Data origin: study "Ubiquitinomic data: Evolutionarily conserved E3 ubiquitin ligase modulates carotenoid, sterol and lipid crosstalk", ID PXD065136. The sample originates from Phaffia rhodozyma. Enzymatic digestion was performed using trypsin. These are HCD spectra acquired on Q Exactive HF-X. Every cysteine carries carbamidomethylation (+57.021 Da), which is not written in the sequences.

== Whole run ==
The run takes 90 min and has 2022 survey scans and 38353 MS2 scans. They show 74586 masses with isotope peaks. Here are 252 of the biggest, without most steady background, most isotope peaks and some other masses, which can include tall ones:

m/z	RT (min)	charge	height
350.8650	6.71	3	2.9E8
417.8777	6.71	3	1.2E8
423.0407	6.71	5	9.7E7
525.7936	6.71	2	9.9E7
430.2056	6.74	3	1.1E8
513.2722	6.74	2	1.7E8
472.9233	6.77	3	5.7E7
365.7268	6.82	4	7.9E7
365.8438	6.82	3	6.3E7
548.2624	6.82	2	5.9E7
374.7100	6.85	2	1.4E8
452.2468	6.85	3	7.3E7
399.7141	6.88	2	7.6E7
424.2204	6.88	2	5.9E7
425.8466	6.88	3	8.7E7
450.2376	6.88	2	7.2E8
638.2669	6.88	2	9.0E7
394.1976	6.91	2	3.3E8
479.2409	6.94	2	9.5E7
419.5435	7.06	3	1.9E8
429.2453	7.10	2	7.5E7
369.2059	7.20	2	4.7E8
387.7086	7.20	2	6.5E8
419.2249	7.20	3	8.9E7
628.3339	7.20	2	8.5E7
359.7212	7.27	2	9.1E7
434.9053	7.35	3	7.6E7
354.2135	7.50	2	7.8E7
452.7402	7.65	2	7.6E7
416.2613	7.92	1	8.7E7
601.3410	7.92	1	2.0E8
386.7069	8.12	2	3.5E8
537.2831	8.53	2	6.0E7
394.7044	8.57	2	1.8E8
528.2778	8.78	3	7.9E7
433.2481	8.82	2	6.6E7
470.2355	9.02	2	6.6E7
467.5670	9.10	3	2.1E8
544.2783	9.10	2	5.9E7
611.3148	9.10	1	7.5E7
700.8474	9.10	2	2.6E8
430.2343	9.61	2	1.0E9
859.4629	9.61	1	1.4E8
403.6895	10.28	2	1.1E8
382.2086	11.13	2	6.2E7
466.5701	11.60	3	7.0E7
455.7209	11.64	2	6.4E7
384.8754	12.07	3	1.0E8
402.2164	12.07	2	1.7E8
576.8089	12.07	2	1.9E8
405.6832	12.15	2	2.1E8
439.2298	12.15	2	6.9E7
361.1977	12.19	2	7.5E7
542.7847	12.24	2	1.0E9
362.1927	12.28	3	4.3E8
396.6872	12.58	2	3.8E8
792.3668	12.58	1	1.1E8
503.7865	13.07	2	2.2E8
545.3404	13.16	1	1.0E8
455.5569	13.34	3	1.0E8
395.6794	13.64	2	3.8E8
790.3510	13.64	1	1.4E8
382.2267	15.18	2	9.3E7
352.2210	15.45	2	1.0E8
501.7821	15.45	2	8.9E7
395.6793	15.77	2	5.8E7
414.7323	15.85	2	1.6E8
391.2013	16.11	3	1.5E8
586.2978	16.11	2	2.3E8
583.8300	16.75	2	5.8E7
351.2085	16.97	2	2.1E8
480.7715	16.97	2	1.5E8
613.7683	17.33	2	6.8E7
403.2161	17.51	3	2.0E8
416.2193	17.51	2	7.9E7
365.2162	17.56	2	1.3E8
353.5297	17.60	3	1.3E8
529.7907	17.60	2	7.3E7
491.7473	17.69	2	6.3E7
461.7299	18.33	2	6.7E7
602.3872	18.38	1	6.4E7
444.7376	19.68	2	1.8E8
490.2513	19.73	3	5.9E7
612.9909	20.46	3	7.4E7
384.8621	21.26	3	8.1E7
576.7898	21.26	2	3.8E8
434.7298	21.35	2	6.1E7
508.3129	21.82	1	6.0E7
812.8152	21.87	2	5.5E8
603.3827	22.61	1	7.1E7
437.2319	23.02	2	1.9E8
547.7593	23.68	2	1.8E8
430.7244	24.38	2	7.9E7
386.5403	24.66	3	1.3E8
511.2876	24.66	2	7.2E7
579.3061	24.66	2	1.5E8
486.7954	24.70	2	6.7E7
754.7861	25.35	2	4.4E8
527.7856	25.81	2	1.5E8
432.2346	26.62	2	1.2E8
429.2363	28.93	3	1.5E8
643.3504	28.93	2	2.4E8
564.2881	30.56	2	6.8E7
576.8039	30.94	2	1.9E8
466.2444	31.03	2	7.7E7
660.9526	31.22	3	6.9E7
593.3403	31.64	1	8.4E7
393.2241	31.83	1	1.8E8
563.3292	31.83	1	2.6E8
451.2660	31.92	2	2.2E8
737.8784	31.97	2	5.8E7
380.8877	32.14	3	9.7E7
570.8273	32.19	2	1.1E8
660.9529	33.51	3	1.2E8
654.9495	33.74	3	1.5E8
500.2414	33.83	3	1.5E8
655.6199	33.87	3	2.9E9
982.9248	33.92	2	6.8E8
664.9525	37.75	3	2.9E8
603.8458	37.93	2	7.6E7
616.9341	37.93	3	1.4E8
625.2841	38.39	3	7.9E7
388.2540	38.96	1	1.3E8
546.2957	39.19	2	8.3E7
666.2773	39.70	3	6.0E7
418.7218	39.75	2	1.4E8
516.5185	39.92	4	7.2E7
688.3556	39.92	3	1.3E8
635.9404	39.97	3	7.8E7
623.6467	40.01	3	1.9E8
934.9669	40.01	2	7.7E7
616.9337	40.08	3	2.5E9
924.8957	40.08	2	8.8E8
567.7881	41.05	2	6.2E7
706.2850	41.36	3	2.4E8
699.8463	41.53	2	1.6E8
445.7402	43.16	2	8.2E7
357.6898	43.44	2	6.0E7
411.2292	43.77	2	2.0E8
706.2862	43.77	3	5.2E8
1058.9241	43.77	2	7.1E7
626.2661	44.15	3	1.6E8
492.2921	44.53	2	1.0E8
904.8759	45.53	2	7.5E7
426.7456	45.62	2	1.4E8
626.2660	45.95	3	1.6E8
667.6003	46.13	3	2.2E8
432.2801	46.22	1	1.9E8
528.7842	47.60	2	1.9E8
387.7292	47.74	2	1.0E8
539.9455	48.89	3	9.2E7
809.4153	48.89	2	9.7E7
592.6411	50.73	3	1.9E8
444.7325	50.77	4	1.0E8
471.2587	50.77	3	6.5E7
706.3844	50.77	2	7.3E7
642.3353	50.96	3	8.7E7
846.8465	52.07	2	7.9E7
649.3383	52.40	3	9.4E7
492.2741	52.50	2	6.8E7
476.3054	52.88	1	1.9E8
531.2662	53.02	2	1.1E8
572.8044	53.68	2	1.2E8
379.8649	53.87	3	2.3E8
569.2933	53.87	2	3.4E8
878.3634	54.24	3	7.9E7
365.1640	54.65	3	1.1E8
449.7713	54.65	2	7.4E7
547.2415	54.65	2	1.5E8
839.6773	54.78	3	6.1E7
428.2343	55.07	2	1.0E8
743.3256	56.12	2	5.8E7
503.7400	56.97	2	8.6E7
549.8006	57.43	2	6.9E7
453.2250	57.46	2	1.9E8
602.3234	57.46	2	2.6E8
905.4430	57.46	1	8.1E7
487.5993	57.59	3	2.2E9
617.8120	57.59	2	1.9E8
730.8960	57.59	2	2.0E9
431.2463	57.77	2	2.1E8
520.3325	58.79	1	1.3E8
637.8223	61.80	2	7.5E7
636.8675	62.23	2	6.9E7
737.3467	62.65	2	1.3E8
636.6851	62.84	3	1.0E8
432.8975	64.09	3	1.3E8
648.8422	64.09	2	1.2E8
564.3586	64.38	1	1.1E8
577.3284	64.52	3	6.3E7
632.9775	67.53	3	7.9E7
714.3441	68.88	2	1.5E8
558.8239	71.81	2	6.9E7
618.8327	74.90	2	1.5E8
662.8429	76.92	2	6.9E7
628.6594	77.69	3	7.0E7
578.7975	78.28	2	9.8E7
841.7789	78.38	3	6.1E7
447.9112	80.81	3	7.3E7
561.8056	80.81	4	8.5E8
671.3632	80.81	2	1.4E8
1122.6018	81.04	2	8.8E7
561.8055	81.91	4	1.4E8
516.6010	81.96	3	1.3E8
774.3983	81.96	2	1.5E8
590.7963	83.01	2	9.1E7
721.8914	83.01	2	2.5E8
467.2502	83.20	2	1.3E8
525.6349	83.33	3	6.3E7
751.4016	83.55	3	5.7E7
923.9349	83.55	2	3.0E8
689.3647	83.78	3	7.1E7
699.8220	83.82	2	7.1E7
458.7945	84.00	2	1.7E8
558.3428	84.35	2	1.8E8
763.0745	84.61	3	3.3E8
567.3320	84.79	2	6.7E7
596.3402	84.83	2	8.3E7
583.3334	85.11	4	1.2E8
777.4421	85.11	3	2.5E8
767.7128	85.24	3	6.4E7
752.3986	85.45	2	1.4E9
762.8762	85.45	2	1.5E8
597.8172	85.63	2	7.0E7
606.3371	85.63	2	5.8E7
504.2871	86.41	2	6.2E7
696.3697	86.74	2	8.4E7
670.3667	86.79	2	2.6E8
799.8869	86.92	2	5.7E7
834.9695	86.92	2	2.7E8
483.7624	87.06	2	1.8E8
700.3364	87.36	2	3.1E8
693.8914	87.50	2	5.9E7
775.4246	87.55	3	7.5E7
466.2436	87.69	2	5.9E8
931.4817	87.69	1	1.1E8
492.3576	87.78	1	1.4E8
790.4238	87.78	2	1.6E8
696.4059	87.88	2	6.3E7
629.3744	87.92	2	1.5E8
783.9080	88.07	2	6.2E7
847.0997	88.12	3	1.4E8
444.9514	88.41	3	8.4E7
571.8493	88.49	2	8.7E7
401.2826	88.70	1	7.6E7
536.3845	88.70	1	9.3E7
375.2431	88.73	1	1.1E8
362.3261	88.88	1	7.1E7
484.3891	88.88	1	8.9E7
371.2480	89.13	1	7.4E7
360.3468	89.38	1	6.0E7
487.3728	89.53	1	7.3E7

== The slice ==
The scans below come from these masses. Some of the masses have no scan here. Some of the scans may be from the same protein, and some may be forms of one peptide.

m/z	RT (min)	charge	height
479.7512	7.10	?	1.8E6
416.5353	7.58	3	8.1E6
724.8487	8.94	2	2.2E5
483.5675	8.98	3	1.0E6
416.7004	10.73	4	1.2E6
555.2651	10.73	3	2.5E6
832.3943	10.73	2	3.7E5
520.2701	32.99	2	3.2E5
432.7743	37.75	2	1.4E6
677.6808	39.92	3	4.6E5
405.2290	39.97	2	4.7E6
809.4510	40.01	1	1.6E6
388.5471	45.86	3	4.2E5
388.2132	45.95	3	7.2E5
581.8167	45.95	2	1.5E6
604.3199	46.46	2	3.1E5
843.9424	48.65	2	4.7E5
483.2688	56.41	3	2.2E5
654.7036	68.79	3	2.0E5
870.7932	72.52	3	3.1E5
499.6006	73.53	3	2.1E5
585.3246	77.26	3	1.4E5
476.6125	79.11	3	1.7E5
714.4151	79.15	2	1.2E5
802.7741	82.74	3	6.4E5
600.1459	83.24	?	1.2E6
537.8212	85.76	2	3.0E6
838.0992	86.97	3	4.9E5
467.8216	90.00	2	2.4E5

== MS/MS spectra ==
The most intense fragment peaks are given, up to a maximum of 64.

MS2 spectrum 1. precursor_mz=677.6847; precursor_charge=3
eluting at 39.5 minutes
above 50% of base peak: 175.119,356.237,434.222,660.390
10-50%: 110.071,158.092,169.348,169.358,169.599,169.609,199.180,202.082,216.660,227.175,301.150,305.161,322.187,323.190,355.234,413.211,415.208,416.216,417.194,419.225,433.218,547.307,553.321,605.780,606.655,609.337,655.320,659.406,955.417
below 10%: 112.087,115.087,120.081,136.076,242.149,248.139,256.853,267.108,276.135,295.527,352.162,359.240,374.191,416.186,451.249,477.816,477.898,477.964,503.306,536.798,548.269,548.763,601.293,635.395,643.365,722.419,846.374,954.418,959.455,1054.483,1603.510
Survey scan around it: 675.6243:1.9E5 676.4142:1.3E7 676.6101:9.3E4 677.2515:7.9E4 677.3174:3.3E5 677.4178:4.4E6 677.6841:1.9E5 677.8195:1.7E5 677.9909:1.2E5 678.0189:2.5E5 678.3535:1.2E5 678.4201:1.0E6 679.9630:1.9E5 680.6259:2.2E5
First choice: DVHEHEVIHNVIPVHEK
Estimated probability: 90%
Interpreted peaks: 110.07 is imm H, 609.34 is y5, 605.78 is b10++, 655.32 is b11++, 413.21 is y3, 959.46 is b8, 722.42 is y6, 548.76 is b9++, 536.80 is y9++, 846.37 is b7, 352.16 is b3

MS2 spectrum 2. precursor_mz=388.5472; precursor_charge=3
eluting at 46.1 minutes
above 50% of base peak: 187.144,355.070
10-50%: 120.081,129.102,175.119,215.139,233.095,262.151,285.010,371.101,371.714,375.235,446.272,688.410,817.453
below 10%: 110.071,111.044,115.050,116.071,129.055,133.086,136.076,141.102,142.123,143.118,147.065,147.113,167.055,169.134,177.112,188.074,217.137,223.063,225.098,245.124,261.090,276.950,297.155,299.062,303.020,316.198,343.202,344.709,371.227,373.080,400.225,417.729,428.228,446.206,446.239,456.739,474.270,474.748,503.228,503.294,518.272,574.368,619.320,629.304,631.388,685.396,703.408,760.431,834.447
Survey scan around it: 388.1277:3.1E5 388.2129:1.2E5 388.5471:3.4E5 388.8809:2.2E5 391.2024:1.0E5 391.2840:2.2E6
First choice: TLMEK[+114.0429]ALSR picked at isotope +1
Estimated probability: 99%
Interpreted peaks: 187.14 is a2, 446.27 is y4, 375.24 is y3, 215.14 is b2, 262.15 is y2, 688.41 is y5, 817.45 is y6, 175.12 is y1, 400.23 is y6-H2O++, 503.23 is int. MEK[+114.0429], 474.75 is y7++, 344.71 is y5++, 245.12 is y2-NH3

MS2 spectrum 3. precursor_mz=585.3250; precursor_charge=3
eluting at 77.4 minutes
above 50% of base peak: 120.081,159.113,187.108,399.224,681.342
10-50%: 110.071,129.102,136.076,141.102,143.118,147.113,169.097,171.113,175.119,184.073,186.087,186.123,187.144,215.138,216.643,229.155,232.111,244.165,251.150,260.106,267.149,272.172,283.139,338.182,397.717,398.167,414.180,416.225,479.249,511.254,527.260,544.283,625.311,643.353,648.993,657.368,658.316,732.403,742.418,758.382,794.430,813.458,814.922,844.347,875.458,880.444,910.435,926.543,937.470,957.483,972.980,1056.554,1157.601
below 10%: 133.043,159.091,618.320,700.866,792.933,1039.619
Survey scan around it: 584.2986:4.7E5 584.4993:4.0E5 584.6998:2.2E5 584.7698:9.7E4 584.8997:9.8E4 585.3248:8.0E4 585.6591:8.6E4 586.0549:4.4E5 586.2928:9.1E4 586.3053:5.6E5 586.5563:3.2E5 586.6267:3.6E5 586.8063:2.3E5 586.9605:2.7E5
First choice: AVFPDGQILAVK[+114.0429]EPR
Estimated probability: 99%
Interpreted peaks: 120.08 is imm F, 643.35 is y4, 171.11 is b2, 143.12 is a2, 926.54 is y7, 272.17 is y2, 813.46 is y6, 175.12 is y1, 742.42 is y5, 1039.62 is y8

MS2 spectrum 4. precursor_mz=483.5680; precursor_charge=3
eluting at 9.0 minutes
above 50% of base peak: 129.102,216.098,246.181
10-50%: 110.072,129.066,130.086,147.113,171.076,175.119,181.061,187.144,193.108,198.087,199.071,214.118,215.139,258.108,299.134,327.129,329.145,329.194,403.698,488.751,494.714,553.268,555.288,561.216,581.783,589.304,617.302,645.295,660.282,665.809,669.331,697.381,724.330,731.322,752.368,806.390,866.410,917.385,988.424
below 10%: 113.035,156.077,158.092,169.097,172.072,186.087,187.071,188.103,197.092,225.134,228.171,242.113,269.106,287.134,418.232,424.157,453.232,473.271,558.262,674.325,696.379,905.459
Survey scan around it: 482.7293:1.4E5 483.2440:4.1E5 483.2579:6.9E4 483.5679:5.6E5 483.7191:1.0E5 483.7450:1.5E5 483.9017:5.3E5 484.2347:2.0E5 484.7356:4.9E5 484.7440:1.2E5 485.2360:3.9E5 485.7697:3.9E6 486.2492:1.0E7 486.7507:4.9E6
First choice: TNAGEAVHNHGDVK
Estimated probability: 99%
Interpreted peaks: 246.18 is y2, 216.10 is b2, 129.10 is y1-H2O, 617.30 is y12++, 147.11 is y1, 581.78 is y11++, 806.39 is y7, 129.07 is int. AG, 669.33 is y6, 258.11 is int. AGE, 403.70 is y7++, 130.09 is y1-NH3, 110.07 is imm H, 665.81 is y13-NH3++, 488.75 is y9++, 199.07 is b2-NH3, 555.29 is y5, 329.15 is int. AGEA, 553.27 is y10++, 198.09 is b2-H2O, 327.13 is b4-NH3, 228.17 is y2-H2O, 186.09 is int. NA, 287.13 is b3, 158.09 is int. NA-CO, 188.10 is a2, 905.46 is y8, 453.23 is y8++, 187.07 is int. GE, 674.33 is y13++, 424.16 is int. NHGD, 418.23 is y4

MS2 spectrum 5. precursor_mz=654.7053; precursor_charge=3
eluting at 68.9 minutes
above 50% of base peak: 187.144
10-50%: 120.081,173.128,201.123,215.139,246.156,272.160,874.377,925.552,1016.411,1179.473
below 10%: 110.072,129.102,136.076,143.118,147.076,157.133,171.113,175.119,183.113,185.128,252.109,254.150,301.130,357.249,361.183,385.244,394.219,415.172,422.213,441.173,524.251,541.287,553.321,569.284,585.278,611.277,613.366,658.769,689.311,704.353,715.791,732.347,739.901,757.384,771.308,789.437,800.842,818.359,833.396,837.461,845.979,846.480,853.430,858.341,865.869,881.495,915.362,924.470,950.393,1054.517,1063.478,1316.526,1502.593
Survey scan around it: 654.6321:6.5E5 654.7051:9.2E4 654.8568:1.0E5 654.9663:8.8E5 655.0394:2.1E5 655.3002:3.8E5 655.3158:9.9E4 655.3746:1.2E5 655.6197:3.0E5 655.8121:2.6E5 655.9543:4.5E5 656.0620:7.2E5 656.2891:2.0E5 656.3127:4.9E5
First choice: SLALVSSHEIPSKPELVR
Estimated probability: 90%
Interpreted peaks: 173.13 is a2, 272.16 is b3, 201.12 is b2, 925.55 is y8, 881.50 is y16++, 175.12 is y1, 924.47 is b9, 110.07 is imm H, 739.90 is y13++, 613.37 is y5, 254.15 is b3-H2O, 789.44 is y14++, 846.48 is y15++ M+1, 845.98 is y15++, 183.11 is b2-H2O, 837.46 is y15-NH3++, 357.25 is a4, 385.24 is b4, 441.17 is int. SSHE

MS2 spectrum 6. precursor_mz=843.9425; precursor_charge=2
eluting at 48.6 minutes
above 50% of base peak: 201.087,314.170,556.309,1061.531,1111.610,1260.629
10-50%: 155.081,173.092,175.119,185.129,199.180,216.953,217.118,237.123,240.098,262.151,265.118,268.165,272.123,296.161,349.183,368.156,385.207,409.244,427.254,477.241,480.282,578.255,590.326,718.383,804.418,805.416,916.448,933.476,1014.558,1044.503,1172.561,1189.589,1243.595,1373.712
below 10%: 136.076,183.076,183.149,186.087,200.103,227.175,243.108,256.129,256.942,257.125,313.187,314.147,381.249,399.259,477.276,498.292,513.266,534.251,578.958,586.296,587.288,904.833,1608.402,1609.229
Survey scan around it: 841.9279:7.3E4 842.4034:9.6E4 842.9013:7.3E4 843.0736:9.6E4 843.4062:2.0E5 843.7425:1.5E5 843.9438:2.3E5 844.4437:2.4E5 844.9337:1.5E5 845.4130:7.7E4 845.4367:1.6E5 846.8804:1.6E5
First choice: EALLAQQQSQIQSSR
Estimated probability: 99%
Interpreted peaks: 314.17 is b3, 201.09 is b2, 1260.63 is y11, 1061.53 is y9, 349.18 is y3, 1189.59 is y10, 477.24 is y4, 933.48 is y8, 805.42 is y7, 590.33 is y5, 296.16 is b3-H2O, 175.12 is y1, 262.15 is y2, 427.25 is b4, 1373.71 is y12, 409.24 is b4-H2O, 173.09 is a2, 1172.56 is y10-NH3, 718.38 is y6, 1243.60 is y11-NH3, 480.28 is b5-H2O, 199.18 is int. LL-CO, 1044.50 is y9-NH3, 185.13 is int. AL, 916.45 is y8-NH3, 257.13 is int. QQ, 498.29 is b5, 183.08 is b2-H2O, 313.19 is int. LAQ, 227.18 is int. LL, 399.26 is a4, 200.10 is int. AQ, 586.30 is y10-H2O++

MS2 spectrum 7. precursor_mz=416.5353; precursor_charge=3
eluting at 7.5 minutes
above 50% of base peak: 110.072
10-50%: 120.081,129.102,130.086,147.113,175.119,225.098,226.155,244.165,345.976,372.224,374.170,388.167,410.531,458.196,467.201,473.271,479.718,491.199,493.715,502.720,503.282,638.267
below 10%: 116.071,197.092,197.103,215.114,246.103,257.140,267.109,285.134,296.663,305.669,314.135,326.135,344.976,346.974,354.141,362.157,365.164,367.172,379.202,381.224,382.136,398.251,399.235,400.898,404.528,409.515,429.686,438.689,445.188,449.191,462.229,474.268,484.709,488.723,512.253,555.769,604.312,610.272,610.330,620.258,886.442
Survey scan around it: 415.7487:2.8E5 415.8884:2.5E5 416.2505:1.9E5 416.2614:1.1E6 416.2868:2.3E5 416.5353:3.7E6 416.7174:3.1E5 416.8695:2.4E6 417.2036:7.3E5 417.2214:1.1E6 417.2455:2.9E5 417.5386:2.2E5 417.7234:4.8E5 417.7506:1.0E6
First choice: HSHEFHTGAPK
Estimated probability: 99%
Interpreted peaks: 110.07 is imm H, 244.17 is y2, 129.10 is y1-H2O, 225.10 is b2, 458.20 is b8-H2O++, 467.20 is b8++, 493.72 is b9-H2O++, 502.72 is b9++, 147.11 is y1, 473.27 is y5, 226.16 is y2-H2O, 491.20 is b4, 410.53 is prec-H2O+++, 638.27 is b5, 388.17 is b6++, 120.08 is imm F, 130.09 is y1-NH3, 372.22 is y4, 610.33 is y6, 367.17 is int. HTGA, 555.77 is y10++, 305.67 is y6++, 429.69 is b7-H2O++, 296.66 is y6-H2O++, 267.11 is int. HE, 285.13 is int. FH, 610.27 is a5, 886.44 is y8, 512.25 is y9++, 197.10 is a2, 354.14 is int. SHE, 362.16 is b3, 620.26 is b5-H2O, 379.20 is y7++, 257.14 is int. FH-CO, 438.69 is b7++, 246.10 is b4++

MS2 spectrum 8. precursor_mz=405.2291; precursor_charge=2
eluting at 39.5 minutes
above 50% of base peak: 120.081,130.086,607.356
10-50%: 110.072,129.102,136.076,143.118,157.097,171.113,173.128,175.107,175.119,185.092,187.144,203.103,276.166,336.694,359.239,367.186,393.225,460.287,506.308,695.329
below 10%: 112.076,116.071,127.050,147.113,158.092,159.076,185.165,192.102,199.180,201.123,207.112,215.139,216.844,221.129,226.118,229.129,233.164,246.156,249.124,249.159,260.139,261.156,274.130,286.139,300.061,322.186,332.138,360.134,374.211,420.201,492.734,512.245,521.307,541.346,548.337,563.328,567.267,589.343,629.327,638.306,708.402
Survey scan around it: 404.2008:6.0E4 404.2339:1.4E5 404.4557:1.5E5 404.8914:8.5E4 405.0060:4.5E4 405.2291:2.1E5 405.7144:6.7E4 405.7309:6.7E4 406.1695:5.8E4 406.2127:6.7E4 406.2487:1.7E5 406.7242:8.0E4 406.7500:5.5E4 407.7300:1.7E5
First choice: TTFTIAR
Estimated probability: 99%
Interpreted peaks: 607.36 is y5, 120.08 is imm F, 175.11 is a2, 460.29 is y4, 175.12 is y1, 203.10 is b2, 185.09 is b2-H2O, 359.24 is y3, 246.16 is y2, 589.34 is y5-H2O, 708.40 is y6, 158.09 is y1-NH3, 229.13 is y2-NH3

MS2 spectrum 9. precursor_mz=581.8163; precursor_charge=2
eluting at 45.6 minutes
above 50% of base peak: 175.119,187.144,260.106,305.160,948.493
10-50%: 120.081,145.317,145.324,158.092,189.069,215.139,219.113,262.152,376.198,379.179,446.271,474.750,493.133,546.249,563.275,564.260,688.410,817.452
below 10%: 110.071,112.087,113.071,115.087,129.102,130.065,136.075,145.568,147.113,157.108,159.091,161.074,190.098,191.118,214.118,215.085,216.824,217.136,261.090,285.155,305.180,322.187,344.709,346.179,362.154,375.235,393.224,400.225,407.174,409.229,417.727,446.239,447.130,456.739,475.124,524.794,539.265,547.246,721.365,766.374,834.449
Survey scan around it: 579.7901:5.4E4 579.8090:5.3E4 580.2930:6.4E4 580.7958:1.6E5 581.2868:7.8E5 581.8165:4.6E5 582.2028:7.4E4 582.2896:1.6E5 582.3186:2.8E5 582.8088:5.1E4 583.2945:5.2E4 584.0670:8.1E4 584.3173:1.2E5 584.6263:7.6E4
First choice: TLMEK[+114.0429]ALSR
Estimated probability: 99%
Interpreted peaks: 175.12 is y1, 187.14 is a2, 948.49 is y7, 215.14 is b2, 817.45 is y6, 158.09 is y1-NH3, 688.41 is y5, 474.75 is y7++, 446.27 is y4, 262.15 is y2, 375.24 is y3, 112.09 is imm R-NH3, 261.09 is int. ME, 400.23 is y6-H2O++, 409.23 is y6++, 157.11 is y1-H2O, 346.18 is b3, 344.71 is y5++

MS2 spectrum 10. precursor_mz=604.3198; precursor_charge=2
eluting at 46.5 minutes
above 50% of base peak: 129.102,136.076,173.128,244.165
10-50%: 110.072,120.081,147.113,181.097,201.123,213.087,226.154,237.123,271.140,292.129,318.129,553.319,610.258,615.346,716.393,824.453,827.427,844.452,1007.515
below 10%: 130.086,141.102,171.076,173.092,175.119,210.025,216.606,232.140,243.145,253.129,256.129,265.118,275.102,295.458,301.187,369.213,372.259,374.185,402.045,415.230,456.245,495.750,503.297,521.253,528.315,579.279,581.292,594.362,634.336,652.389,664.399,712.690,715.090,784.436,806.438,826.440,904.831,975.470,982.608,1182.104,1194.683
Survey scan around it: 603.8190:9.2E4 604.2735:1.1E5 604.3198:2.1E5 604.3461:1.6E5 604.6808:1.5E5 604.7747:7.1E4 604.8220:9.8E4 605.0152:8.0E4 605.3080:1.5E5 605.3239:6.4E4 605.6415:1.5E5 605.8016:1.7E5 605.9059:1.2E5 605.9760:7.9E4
First choice: SLYQTSLNGPK
Estimated probability: 99%
Interpreted peaks: 244.17 is y2, 136.08 is imm Y, 173.13 is a2, 129.10 is y1-H2O, 716.39 is y7, 226.15 is y2-H2O, 201.12 is b2, 1007.52 is y9, 844.45 is y8, 292.13 is int. YQ, 147.11 is y1, 615.35 is y6, 827.43 is y8-NH3, 301.19 is y3, 130.09 is y1-NH3, 415.23 is y4, 495.75 is y9-NH3++, 826.44 is y8-H2O, 528.32 is y5

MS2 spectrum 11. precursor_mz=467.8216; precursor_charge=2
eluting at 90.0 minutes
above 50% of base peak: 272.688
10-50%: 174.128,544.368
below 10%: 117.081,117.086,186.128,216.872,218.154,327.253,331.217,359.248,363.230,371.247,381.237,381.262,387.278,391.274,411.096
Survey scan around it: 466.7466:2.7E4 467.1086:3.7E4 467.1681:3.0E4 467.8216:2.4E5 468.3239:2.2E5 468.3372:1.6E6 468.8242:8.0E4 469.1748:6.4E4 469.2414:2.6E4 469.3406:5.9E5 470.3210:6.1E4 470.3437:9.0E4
First choice: no reliable match

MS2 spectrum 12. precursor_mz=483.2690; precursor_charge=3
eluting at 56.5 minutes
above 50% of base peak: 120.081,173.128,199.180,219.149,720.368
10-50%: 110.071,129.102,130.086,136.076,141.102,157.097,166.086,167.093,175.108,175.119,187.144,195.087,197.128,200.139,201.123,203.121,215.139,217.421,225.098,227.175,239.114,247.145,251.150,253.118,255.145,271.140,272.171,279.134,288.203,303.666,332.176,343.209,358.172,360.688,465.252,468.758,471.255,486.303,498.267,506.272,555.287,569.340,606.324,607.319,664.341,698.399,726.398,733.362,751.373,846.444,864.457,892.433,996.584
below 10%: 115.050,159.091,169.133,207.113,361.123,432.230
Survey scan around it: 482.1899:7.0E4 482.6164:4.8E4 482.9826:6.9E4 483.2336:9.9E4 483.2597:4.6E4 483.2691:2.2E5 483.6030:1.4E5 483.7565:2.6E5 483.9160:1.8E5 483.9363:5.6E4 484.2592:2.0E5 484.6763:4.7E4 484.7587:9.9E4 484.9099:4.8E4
First choice: no confident match

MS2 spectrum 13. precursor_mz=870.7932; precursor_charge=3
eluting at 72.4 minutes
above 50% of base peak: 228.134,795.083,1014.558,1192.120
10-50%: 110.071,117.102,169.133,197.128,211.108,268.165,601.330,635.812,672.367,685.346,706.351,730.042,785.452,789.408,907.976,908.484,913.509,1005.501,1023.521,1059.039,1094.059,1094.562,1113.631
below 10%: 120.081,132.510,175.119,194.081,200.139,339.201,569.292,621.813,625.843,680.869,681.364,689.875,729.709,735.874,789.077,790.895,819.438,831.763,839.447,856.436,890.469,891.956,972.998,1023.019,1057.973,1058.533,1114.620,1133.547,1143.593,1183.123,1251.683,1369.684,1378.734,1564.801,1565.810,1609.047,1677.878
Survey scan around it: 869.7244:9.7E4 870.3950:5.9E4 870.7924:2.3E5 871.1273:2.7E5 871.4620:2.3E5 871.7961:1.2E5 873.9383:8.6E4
First choice: VQPVAATEHLADQHVTQIAPEVTR
Estimated probability: 99%
Interpreted peaks: 1192.12 is y22++, 228.13 is b2, 795.08 is y22+++, 1014.56 is y9, 601.33 is y5, 211.11 is b2-NH3, 672.37 is y6, 1094.56 is y20++ M+1, 169.13 is int. PV-CO, 785.45 is y7, 1094.06 is y20++, 1113.63 is y10, 1059.04 is y19++ M+1, 268.17 is int. PVA, 1023.52 is y18++ M+1, 197.13 is int. PV, 908.48 is y16++ M+1, 110.07 is imm H, 913.51 is y8, 907.98 is y16++, 681.36 is y12-NH3++, 1023.02 is y18++, 1058.53 is y19++, 1378.73 is y12, 689.88 is y12++, 839.45 is y15++, 200.14 is a2, 1183.12 is y22-H2O++, 1565.81 is y14 M+1, 625.84 is y11++, 175.12 is y1, 1564.80 is y14, 680.87 is y12-H2O++, 569.29 is int. PVAATE, 339.20 is int. PVAA, 1143.59 is y21++, 1677.88 is y15

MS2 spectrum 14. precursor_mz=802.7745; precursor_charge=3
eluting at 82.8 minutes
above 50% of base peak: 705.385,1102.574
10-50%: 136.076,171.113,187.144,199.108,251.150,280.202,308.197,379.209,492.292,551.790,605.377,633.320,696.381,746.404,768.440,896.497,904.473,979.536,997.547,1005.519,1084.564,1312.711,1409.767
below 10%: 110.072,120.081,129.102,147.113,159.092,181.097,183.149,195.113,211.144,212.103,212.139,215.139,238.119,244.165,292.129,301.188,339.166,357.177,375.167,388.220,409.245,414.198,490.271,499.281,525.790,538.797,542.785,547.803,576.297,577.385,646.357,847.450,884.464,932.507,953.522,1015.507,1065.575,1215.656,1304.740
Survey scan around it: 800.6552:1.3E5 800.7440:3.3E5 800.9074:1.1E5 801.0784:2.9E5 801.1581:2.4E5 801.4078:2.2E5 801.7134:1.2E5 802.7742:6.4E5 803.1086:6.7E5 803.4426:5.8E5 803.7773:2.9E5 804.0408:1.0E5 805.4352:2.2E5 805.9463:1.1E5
First choice: LHQLLYQTPPLPTGTLGSTSGPK
Estimated probability: 99%
Interpreted peaks: 705.39 is y15++, 1102.57 is y12, 551.79 is y12++, 997.55 is b8, 605.38 is b5, 633.32 is y7, 308.20 is int. PPL, 904.47 is y10, 768.44 is b6, 492.29 is b4, 379.21 is b3, 979.54 is b8-H2O, 136.08 is imm Y, 896.50 is b7, 1005.52 is y11, 1312.71 is y14, 187.14 is int. TL-CO, 251.15 is b2, 696.38 is y15-H2O++, 171.11 is int. LG, 1084.56 is y12-H2O, 746.40 is y8, 1409.77 is y15, 199.11 is int. TP, 542.79 is y12-H2O++, 1304.74 is b11, 538.80 is b9-H2O++, 490.27 is b8-H2O++, 183.15 is int. PL-CO, 195.11 is int. PP, 499.28 is b8++, 1215.66 is y13, 181.10 is int. TP-H2O, 292.13 is int. YQ, 847.45 is y9, 244.17 is y2, 129.10 is y1-H2O, 576.30 is y6, 547.80 is b9++, 409.25 is int. TPPL, 301.19 is y3, 215.14 is int. TL, 110.07 is imm H, 577.39 is a5, 147.11 is y1, 388.22 is y4, 211.14 is int. PL, 357.18 is int. PTGT

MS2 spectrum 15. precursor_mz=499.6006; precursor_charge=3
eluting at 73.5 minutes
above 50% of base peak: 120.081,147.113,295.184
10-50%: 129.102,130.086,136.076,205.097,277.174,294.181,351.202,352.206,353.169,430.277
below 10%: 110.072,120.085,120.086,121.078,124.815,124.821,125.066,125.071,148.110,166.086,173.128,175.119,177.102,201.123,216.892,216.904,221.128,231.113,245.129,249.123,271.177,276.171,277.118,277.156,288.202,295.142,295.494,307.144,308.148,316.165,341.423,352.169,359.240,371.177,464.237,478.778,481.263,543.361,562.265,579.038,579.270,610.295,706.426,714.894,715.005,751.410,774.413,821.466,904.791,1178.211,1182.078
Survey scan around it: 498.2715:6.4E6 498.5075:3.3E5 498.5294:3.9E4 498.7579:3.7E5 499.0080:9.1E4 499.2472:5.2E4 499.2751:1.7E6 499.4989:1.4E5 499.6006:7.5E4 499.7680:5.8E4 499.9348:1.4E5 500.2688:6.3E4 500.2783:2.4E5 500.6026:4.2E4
First choice: EFASK[+114.0429]NYLAALR
Estimated probability: 80%
Interpreted peaks: 120.08 is imm F, 430.28 is y4, 136.08 is imm Y, 175.12 is y1, 543.36 is y5, 359.24 is y3, 249.12 is a2, 706.43 is y6, 288.20 is y2, 277.12 is b2, 271.18 is y2-NH3

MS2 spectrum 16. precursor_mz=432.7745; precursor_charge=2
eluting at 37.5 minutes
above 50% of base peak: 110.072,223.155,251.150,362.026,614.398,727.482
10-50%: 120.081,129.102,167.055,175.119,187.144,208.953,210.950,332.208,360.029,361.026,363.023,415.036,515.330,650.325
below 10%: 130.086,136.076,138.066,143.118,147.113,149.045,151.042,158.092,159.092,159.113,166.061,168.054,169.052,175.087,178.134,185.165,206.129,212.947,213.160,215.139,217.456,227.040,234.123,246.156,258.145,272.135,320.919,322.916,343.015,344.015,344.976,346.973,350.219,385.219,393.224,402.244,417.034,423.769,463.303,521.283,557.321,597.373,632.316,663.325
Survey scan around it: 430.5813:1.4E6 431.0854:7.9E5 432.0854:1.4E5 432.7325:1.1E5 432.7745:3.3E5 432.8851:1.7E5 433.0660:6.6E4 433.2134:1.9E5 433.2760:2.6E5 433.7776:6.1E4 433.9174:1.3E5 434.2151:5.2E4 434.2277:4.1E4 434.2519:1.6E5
First choice: HLVLLNR
Estimated probability: 99%
Interpreted peaks: 614.40 is y5, 110.07 is imm H, 223.16 is a2, 251.15 is b2, 727.48 is y6, 515.33 is y4, 175.12 is y1, 332.21 is b3-H2O, 272.14 is y2-NH3, 402.24 is y3, 350.22 is b3, 385.22 is y3-NH3, 463.30 is b4, 158.09 is y1-NH3, 213.16 is int. LV, 597.37 is y5-NH3, 423.77 is prec-H2O++, 185.17 is int. LV-CO

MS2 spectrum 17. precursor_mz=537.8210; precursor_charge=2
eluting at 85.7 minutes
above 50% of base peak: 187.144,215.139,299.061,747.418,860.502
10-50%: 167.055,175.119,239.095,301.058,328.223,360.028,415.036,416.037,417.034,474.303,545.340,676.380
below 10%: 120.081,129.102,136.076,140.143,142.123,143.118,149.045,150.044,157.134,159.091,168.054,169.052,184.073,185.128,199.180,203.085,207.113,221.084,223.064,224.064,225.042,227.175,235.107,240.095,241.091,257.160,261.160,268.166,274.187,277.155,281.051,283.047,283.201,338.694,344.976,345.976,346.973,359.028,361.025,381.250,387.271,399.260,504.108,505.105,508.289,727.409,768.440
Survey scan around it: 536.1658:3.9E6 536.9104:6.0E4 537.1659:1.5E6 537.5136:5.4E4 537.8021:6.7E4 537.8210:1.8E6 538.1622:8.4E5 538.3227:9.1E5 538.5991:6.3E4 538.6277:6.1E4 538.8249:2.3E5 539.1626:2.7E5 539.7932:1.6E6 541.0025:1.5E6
First choice: TLLAMASLVR
Estimated probability: 99%
Interpreted peaks: 187.14 is a2, 860.50 is y8, 747.42 is y7, 215.14 is b2, 676.38 is y6, 545.34 is y5, 328.22 is b3, 474.30 is y4, 175.12 is y1, 185.13 is int. LA, 157.13 is int. LA-CO, 399.26 is b4, 199.18 is int. LL-CO, 274.19 is y2, 387.27 is y3, 257.16 is y2-NH3, 203.09 is int. AM, 227.18 is int. LL, 338.69 is y6++, 381.25 is b4-H2O

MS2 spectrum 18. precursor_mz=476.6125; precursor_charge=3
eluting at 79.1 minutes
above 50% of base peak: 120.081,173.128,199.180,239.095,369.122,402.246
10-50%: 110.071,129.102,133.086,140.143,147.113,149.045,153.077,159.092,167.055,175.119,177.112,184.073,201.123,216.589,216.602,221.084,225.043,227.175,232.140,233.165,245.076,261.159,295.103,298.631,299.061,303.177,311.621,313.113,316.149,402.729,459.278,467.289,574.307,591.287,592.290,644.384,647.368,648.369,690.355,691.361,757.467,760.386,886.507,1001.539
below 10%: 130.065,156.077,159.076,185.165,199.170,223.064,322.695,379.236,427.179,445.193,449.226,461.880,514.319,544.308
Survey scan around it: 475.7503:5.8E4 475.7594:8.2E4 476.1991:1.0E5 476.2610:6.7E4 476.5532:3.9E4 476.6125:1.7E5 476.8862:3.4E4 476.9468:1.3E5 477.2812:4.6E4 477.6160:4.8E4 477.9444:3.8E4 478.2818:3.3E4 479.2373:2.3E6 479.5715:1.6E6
First choice: LISLDELK[+114.0429]VAGR
Estimated probability: 99%
Interpreted peaks: 199.18 is a2, 402.25 is y4, 644.38 is y5, 303.18 is y3, 175.12 is y1, 1001.54 is y8, 232.14 is y2, 227.18 is b2, 757.47 is y6, 886.51 is y7, 316.15 is int. SLD, 445.19 is int. SLDE, 322.70 is y5++, 379.24 is y6++

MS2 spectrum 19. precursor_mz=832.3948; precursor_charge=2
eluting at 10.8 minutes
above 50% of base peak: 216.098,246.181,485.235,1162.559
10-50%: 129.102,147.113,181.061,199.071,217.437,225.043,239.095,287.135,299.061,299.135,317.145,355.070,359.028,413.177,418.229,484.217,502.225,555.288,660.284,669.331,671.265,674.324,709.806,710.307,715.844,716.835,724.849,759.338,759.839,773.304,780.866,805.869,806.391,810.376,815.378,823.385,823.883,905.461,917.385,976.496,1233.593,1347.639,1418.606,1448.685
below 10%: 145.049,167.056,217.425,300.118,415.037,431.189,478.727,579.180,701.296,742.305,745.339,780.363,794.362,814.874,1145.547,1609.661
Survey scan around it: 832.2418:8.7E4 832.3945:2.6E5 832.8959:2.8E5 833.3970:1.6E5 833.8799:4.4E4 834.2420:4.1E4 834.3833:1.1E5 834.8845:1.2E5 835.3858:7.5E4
Compared with scan 4, this peptide measures about 215.09 Da heavier. Recurring here: that scan's y1, y2, y4, y5, y6, y7, y8 and y13++. Moved by the same mass, divided by the ion's charge: scan 4's b2 to 431.19 (b4 here), b3 to 502.23 (b5 here), y12++ to 724.85 (y14++ here).
First choice: SQTNAGEAVHNHGDVK
Estimated probability: 99%
Interpreted peaks: 216.10 is b2, 246.18 is y2, 1162.56 is y11, 806.39 is y7, 724.85 is y14++, 823.88 is prec-NH3++, 502.23 is b5, 823.39 is prec-H2O++, 669.33 is y6, 555.29 is y5, 418.23 is y4, 905.46 is y8, 710.31 is b14++ M+1, 976.50 is y9, 147.11 is y1, 317.15 is b3, 709.81 is b14++, 1448.69 is y14, 1418.61 is b14, 129.10 is y1-H2O, 1233.59 is y12, 1347.64 is y13, 199.07 is b2-NH3, 287.14 is int. TNA, 715.84 is y14-H2O++, 299.14 is b3-H2O, 780.87 is y15-NH3++ M+1, 674.32 is y13++, 484.22 is b5-H2O, 671.27 is b7-NH3, 413.18 is b4-H2O, 701.30 is b14-NH3++, 742.31 is b8-NH3, 431.19 is b4, 300.12 is b3-NH3, 780.36 is y15-NH3++

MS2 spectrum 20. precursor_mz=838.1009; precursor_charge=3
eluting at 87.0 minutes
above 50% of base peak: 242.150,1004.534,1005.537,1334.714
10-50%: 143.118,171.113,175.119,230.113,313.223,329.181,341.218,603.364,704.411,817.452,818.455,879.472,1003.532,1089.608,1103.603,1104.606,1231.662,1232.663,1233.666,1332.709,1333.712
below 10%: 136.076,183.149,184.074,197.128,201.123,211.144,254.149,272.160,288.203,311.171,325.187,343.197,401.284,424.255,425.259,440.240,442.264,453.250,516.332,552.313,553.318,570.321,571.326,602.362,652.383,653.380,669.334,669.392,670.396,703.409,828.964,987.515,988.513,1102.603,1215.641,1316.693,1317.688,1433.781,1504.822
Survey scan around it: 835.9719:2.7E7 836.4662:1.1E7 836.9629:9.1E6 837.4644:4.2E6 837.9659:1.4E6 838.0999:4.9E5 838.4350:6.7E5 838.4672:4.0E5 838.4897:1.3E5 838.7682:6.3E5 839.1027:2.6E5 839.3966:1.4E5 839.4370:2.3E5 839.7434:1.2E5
First choice: TTTFQSGHLSYVTPLPISFPYR
Estimated probability: 60%
Interpreted peaks: 879.47 is y7, 175.12 is y1, 1089.61 is y9, 669.33 is y5, 440.24 is y7++, 136.08 is imm Y

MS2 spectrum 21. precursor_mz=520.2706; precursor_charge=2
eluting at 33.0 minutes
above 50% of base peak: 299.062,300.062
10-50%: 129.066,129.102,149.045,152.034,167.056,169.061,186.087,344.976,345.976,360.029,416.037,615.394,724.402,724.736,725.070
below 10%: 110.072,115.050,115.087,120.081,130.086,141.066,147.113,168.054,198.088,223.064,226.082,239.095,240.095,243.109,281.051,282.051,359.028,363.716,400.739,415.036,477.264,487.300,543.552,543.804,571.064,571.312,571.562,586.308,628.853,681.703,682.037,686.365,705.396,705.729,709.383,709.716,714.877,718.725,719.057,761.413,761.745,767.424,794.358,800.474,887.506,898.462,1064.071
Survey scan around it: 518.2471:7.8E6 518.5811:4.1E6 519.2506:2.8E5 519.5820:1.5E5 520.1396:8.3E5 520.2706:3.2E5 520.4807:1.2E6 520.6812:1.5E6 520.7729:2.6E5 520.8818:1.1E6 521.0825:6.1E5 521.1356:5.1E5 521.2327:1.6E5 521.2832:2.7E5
First choice: unknown

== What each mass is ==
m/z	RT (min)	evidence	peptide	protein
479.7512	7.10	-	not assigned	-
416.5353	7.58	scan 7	HSHEFHTGAPK	Allergen (A0A0F7SFI5)
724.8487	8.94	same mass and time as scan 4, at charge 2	TNAGEAVHNHGDVK	Allergen (A0A0F7SFI5)
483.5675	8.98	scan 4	TNAGEAVHNHGDVK	Allergen (A0A0F7SFI5)
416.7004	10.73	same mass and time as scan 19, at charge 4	SQTNAGEAVHNHGDVK	Allergen (A0A0F7SFI5)
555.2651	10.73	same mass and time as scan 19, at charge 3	SQTNAGEAVHNHGDVK	Allergen (A0A0F7SFI5)
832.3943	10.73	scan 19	SQTNAGEAVHNHGDVK	Allergen (A0A0F7SFI5)
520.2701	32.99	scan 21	not assigned	-
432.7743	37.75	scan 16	HLVLLNR	FOG: TPR repeat (A0A0F7STN6)
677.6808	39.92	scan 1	DVHEHEVIHNVIPVHEK	Allergen (A0A0F7SFI5)
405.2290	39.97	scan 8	TTFTIAR	Proteins containing armadillo/beta-catenin-like repeat (A0A0F7SSJ5)
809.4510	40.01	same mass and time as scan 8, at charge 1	TTFTIAR	Proteins containing armadillo/beta-catenin-like repeat (A0A0F7SSJ5)
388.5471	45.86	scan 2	TLMEK[+114.0429]ALSR picked at isotope +1	FOG: TPR repeat (A0A0F7STN6)
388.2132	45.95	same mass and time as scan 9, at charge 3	TLMEK[+114.0429]ALSR	FOG: TPR repeat (A0A0F7STN6)
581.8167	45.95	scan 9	TLMEK[+114.0429]ALSR	FOG: TPR repeat (A0A0F7STN6)
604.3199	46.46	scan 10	SLYQTSLNGPK	FOG: TPR repeat (A0A0F7STN6)
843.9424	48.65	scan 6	EALLAQQQSQIQSSR	Allergen (A0A0F7SFI5)
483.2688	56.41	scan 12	not assigned	-
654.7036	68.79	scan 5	SLALVSSHEIPSKPELVR	FOG: TPR repeat (A0A0F7STN6)
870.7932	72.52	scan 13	VQPVAATEHLADQHVTQIAPEVTR	Allergen (A0A0F7SFI5)
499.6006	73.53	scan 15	EFASK[+114.0429]NYLAALR (uncertain)	FOG: TPR repeat (A0A0F7STN6), if the peptide is right
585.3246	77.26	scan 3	AVFPDGQILAVK[+114.0429]EPR	FOG: TPR repeat (A0A0F7STN6)
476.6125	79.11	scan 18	LISLDELK[+114.0429]VAGR	Proteins containing armadillo/beta-catenin-like repeat (A0A0F7SSJ5)
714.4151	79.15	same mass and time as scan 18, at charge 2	LISLDELK[+114.0429]VAGR	Proteins containing armadillo/beta-catenin-like repeat (A0A0F7SSJ5)
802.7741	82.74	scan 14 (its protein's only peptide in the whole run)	LHQLLYQTPPLPTGTLGSTSGPK	Uncharacterized MYND Zn-finger protein (A0A0F7STG7) (rests on one peptide)
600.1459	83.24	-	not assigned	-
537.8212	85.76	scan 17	TLLAMASLVR	FOG: TPR repeat (A0A0F7STN6)
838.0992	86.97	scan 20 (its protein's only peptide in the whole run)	TTTFQSGHLSYVTPLPISFPYR (uncertain)	Selenoprotein O (A0A0F7SNB2), if the peptide is right (rests on one peptide)
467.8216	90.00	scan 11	not assigned	-

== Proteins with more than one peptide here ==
- Scans 1, 4, 6, 7, 13 and 19: 6 peptides of Allergen (A0A0F7SFI5, Phaffia rhodozyma). These scans cover residues 61-84, 95-109, 144-160 and 183-209 of its 214 residues.
- Scans 2, 3, 5, 9, 10, 16 and 17: 6 peptides of FOG: TPR repeat (A0A0F7STN6, Phaffia rhodozyma). These scans cover residues 149-163, 253-259, 296-304, 358-368, 414-431 and 824-833 of its 892 residues. Scan 15 may belong here too.
- Scans 8 and 18: 2 peptides of Proteins containing armadillo/beta-catenin-like repeat (A0A0F7SSJ5, Phaffia rhodozyma). These scans cover residues 419-425 and 466-477 of its 862 residues.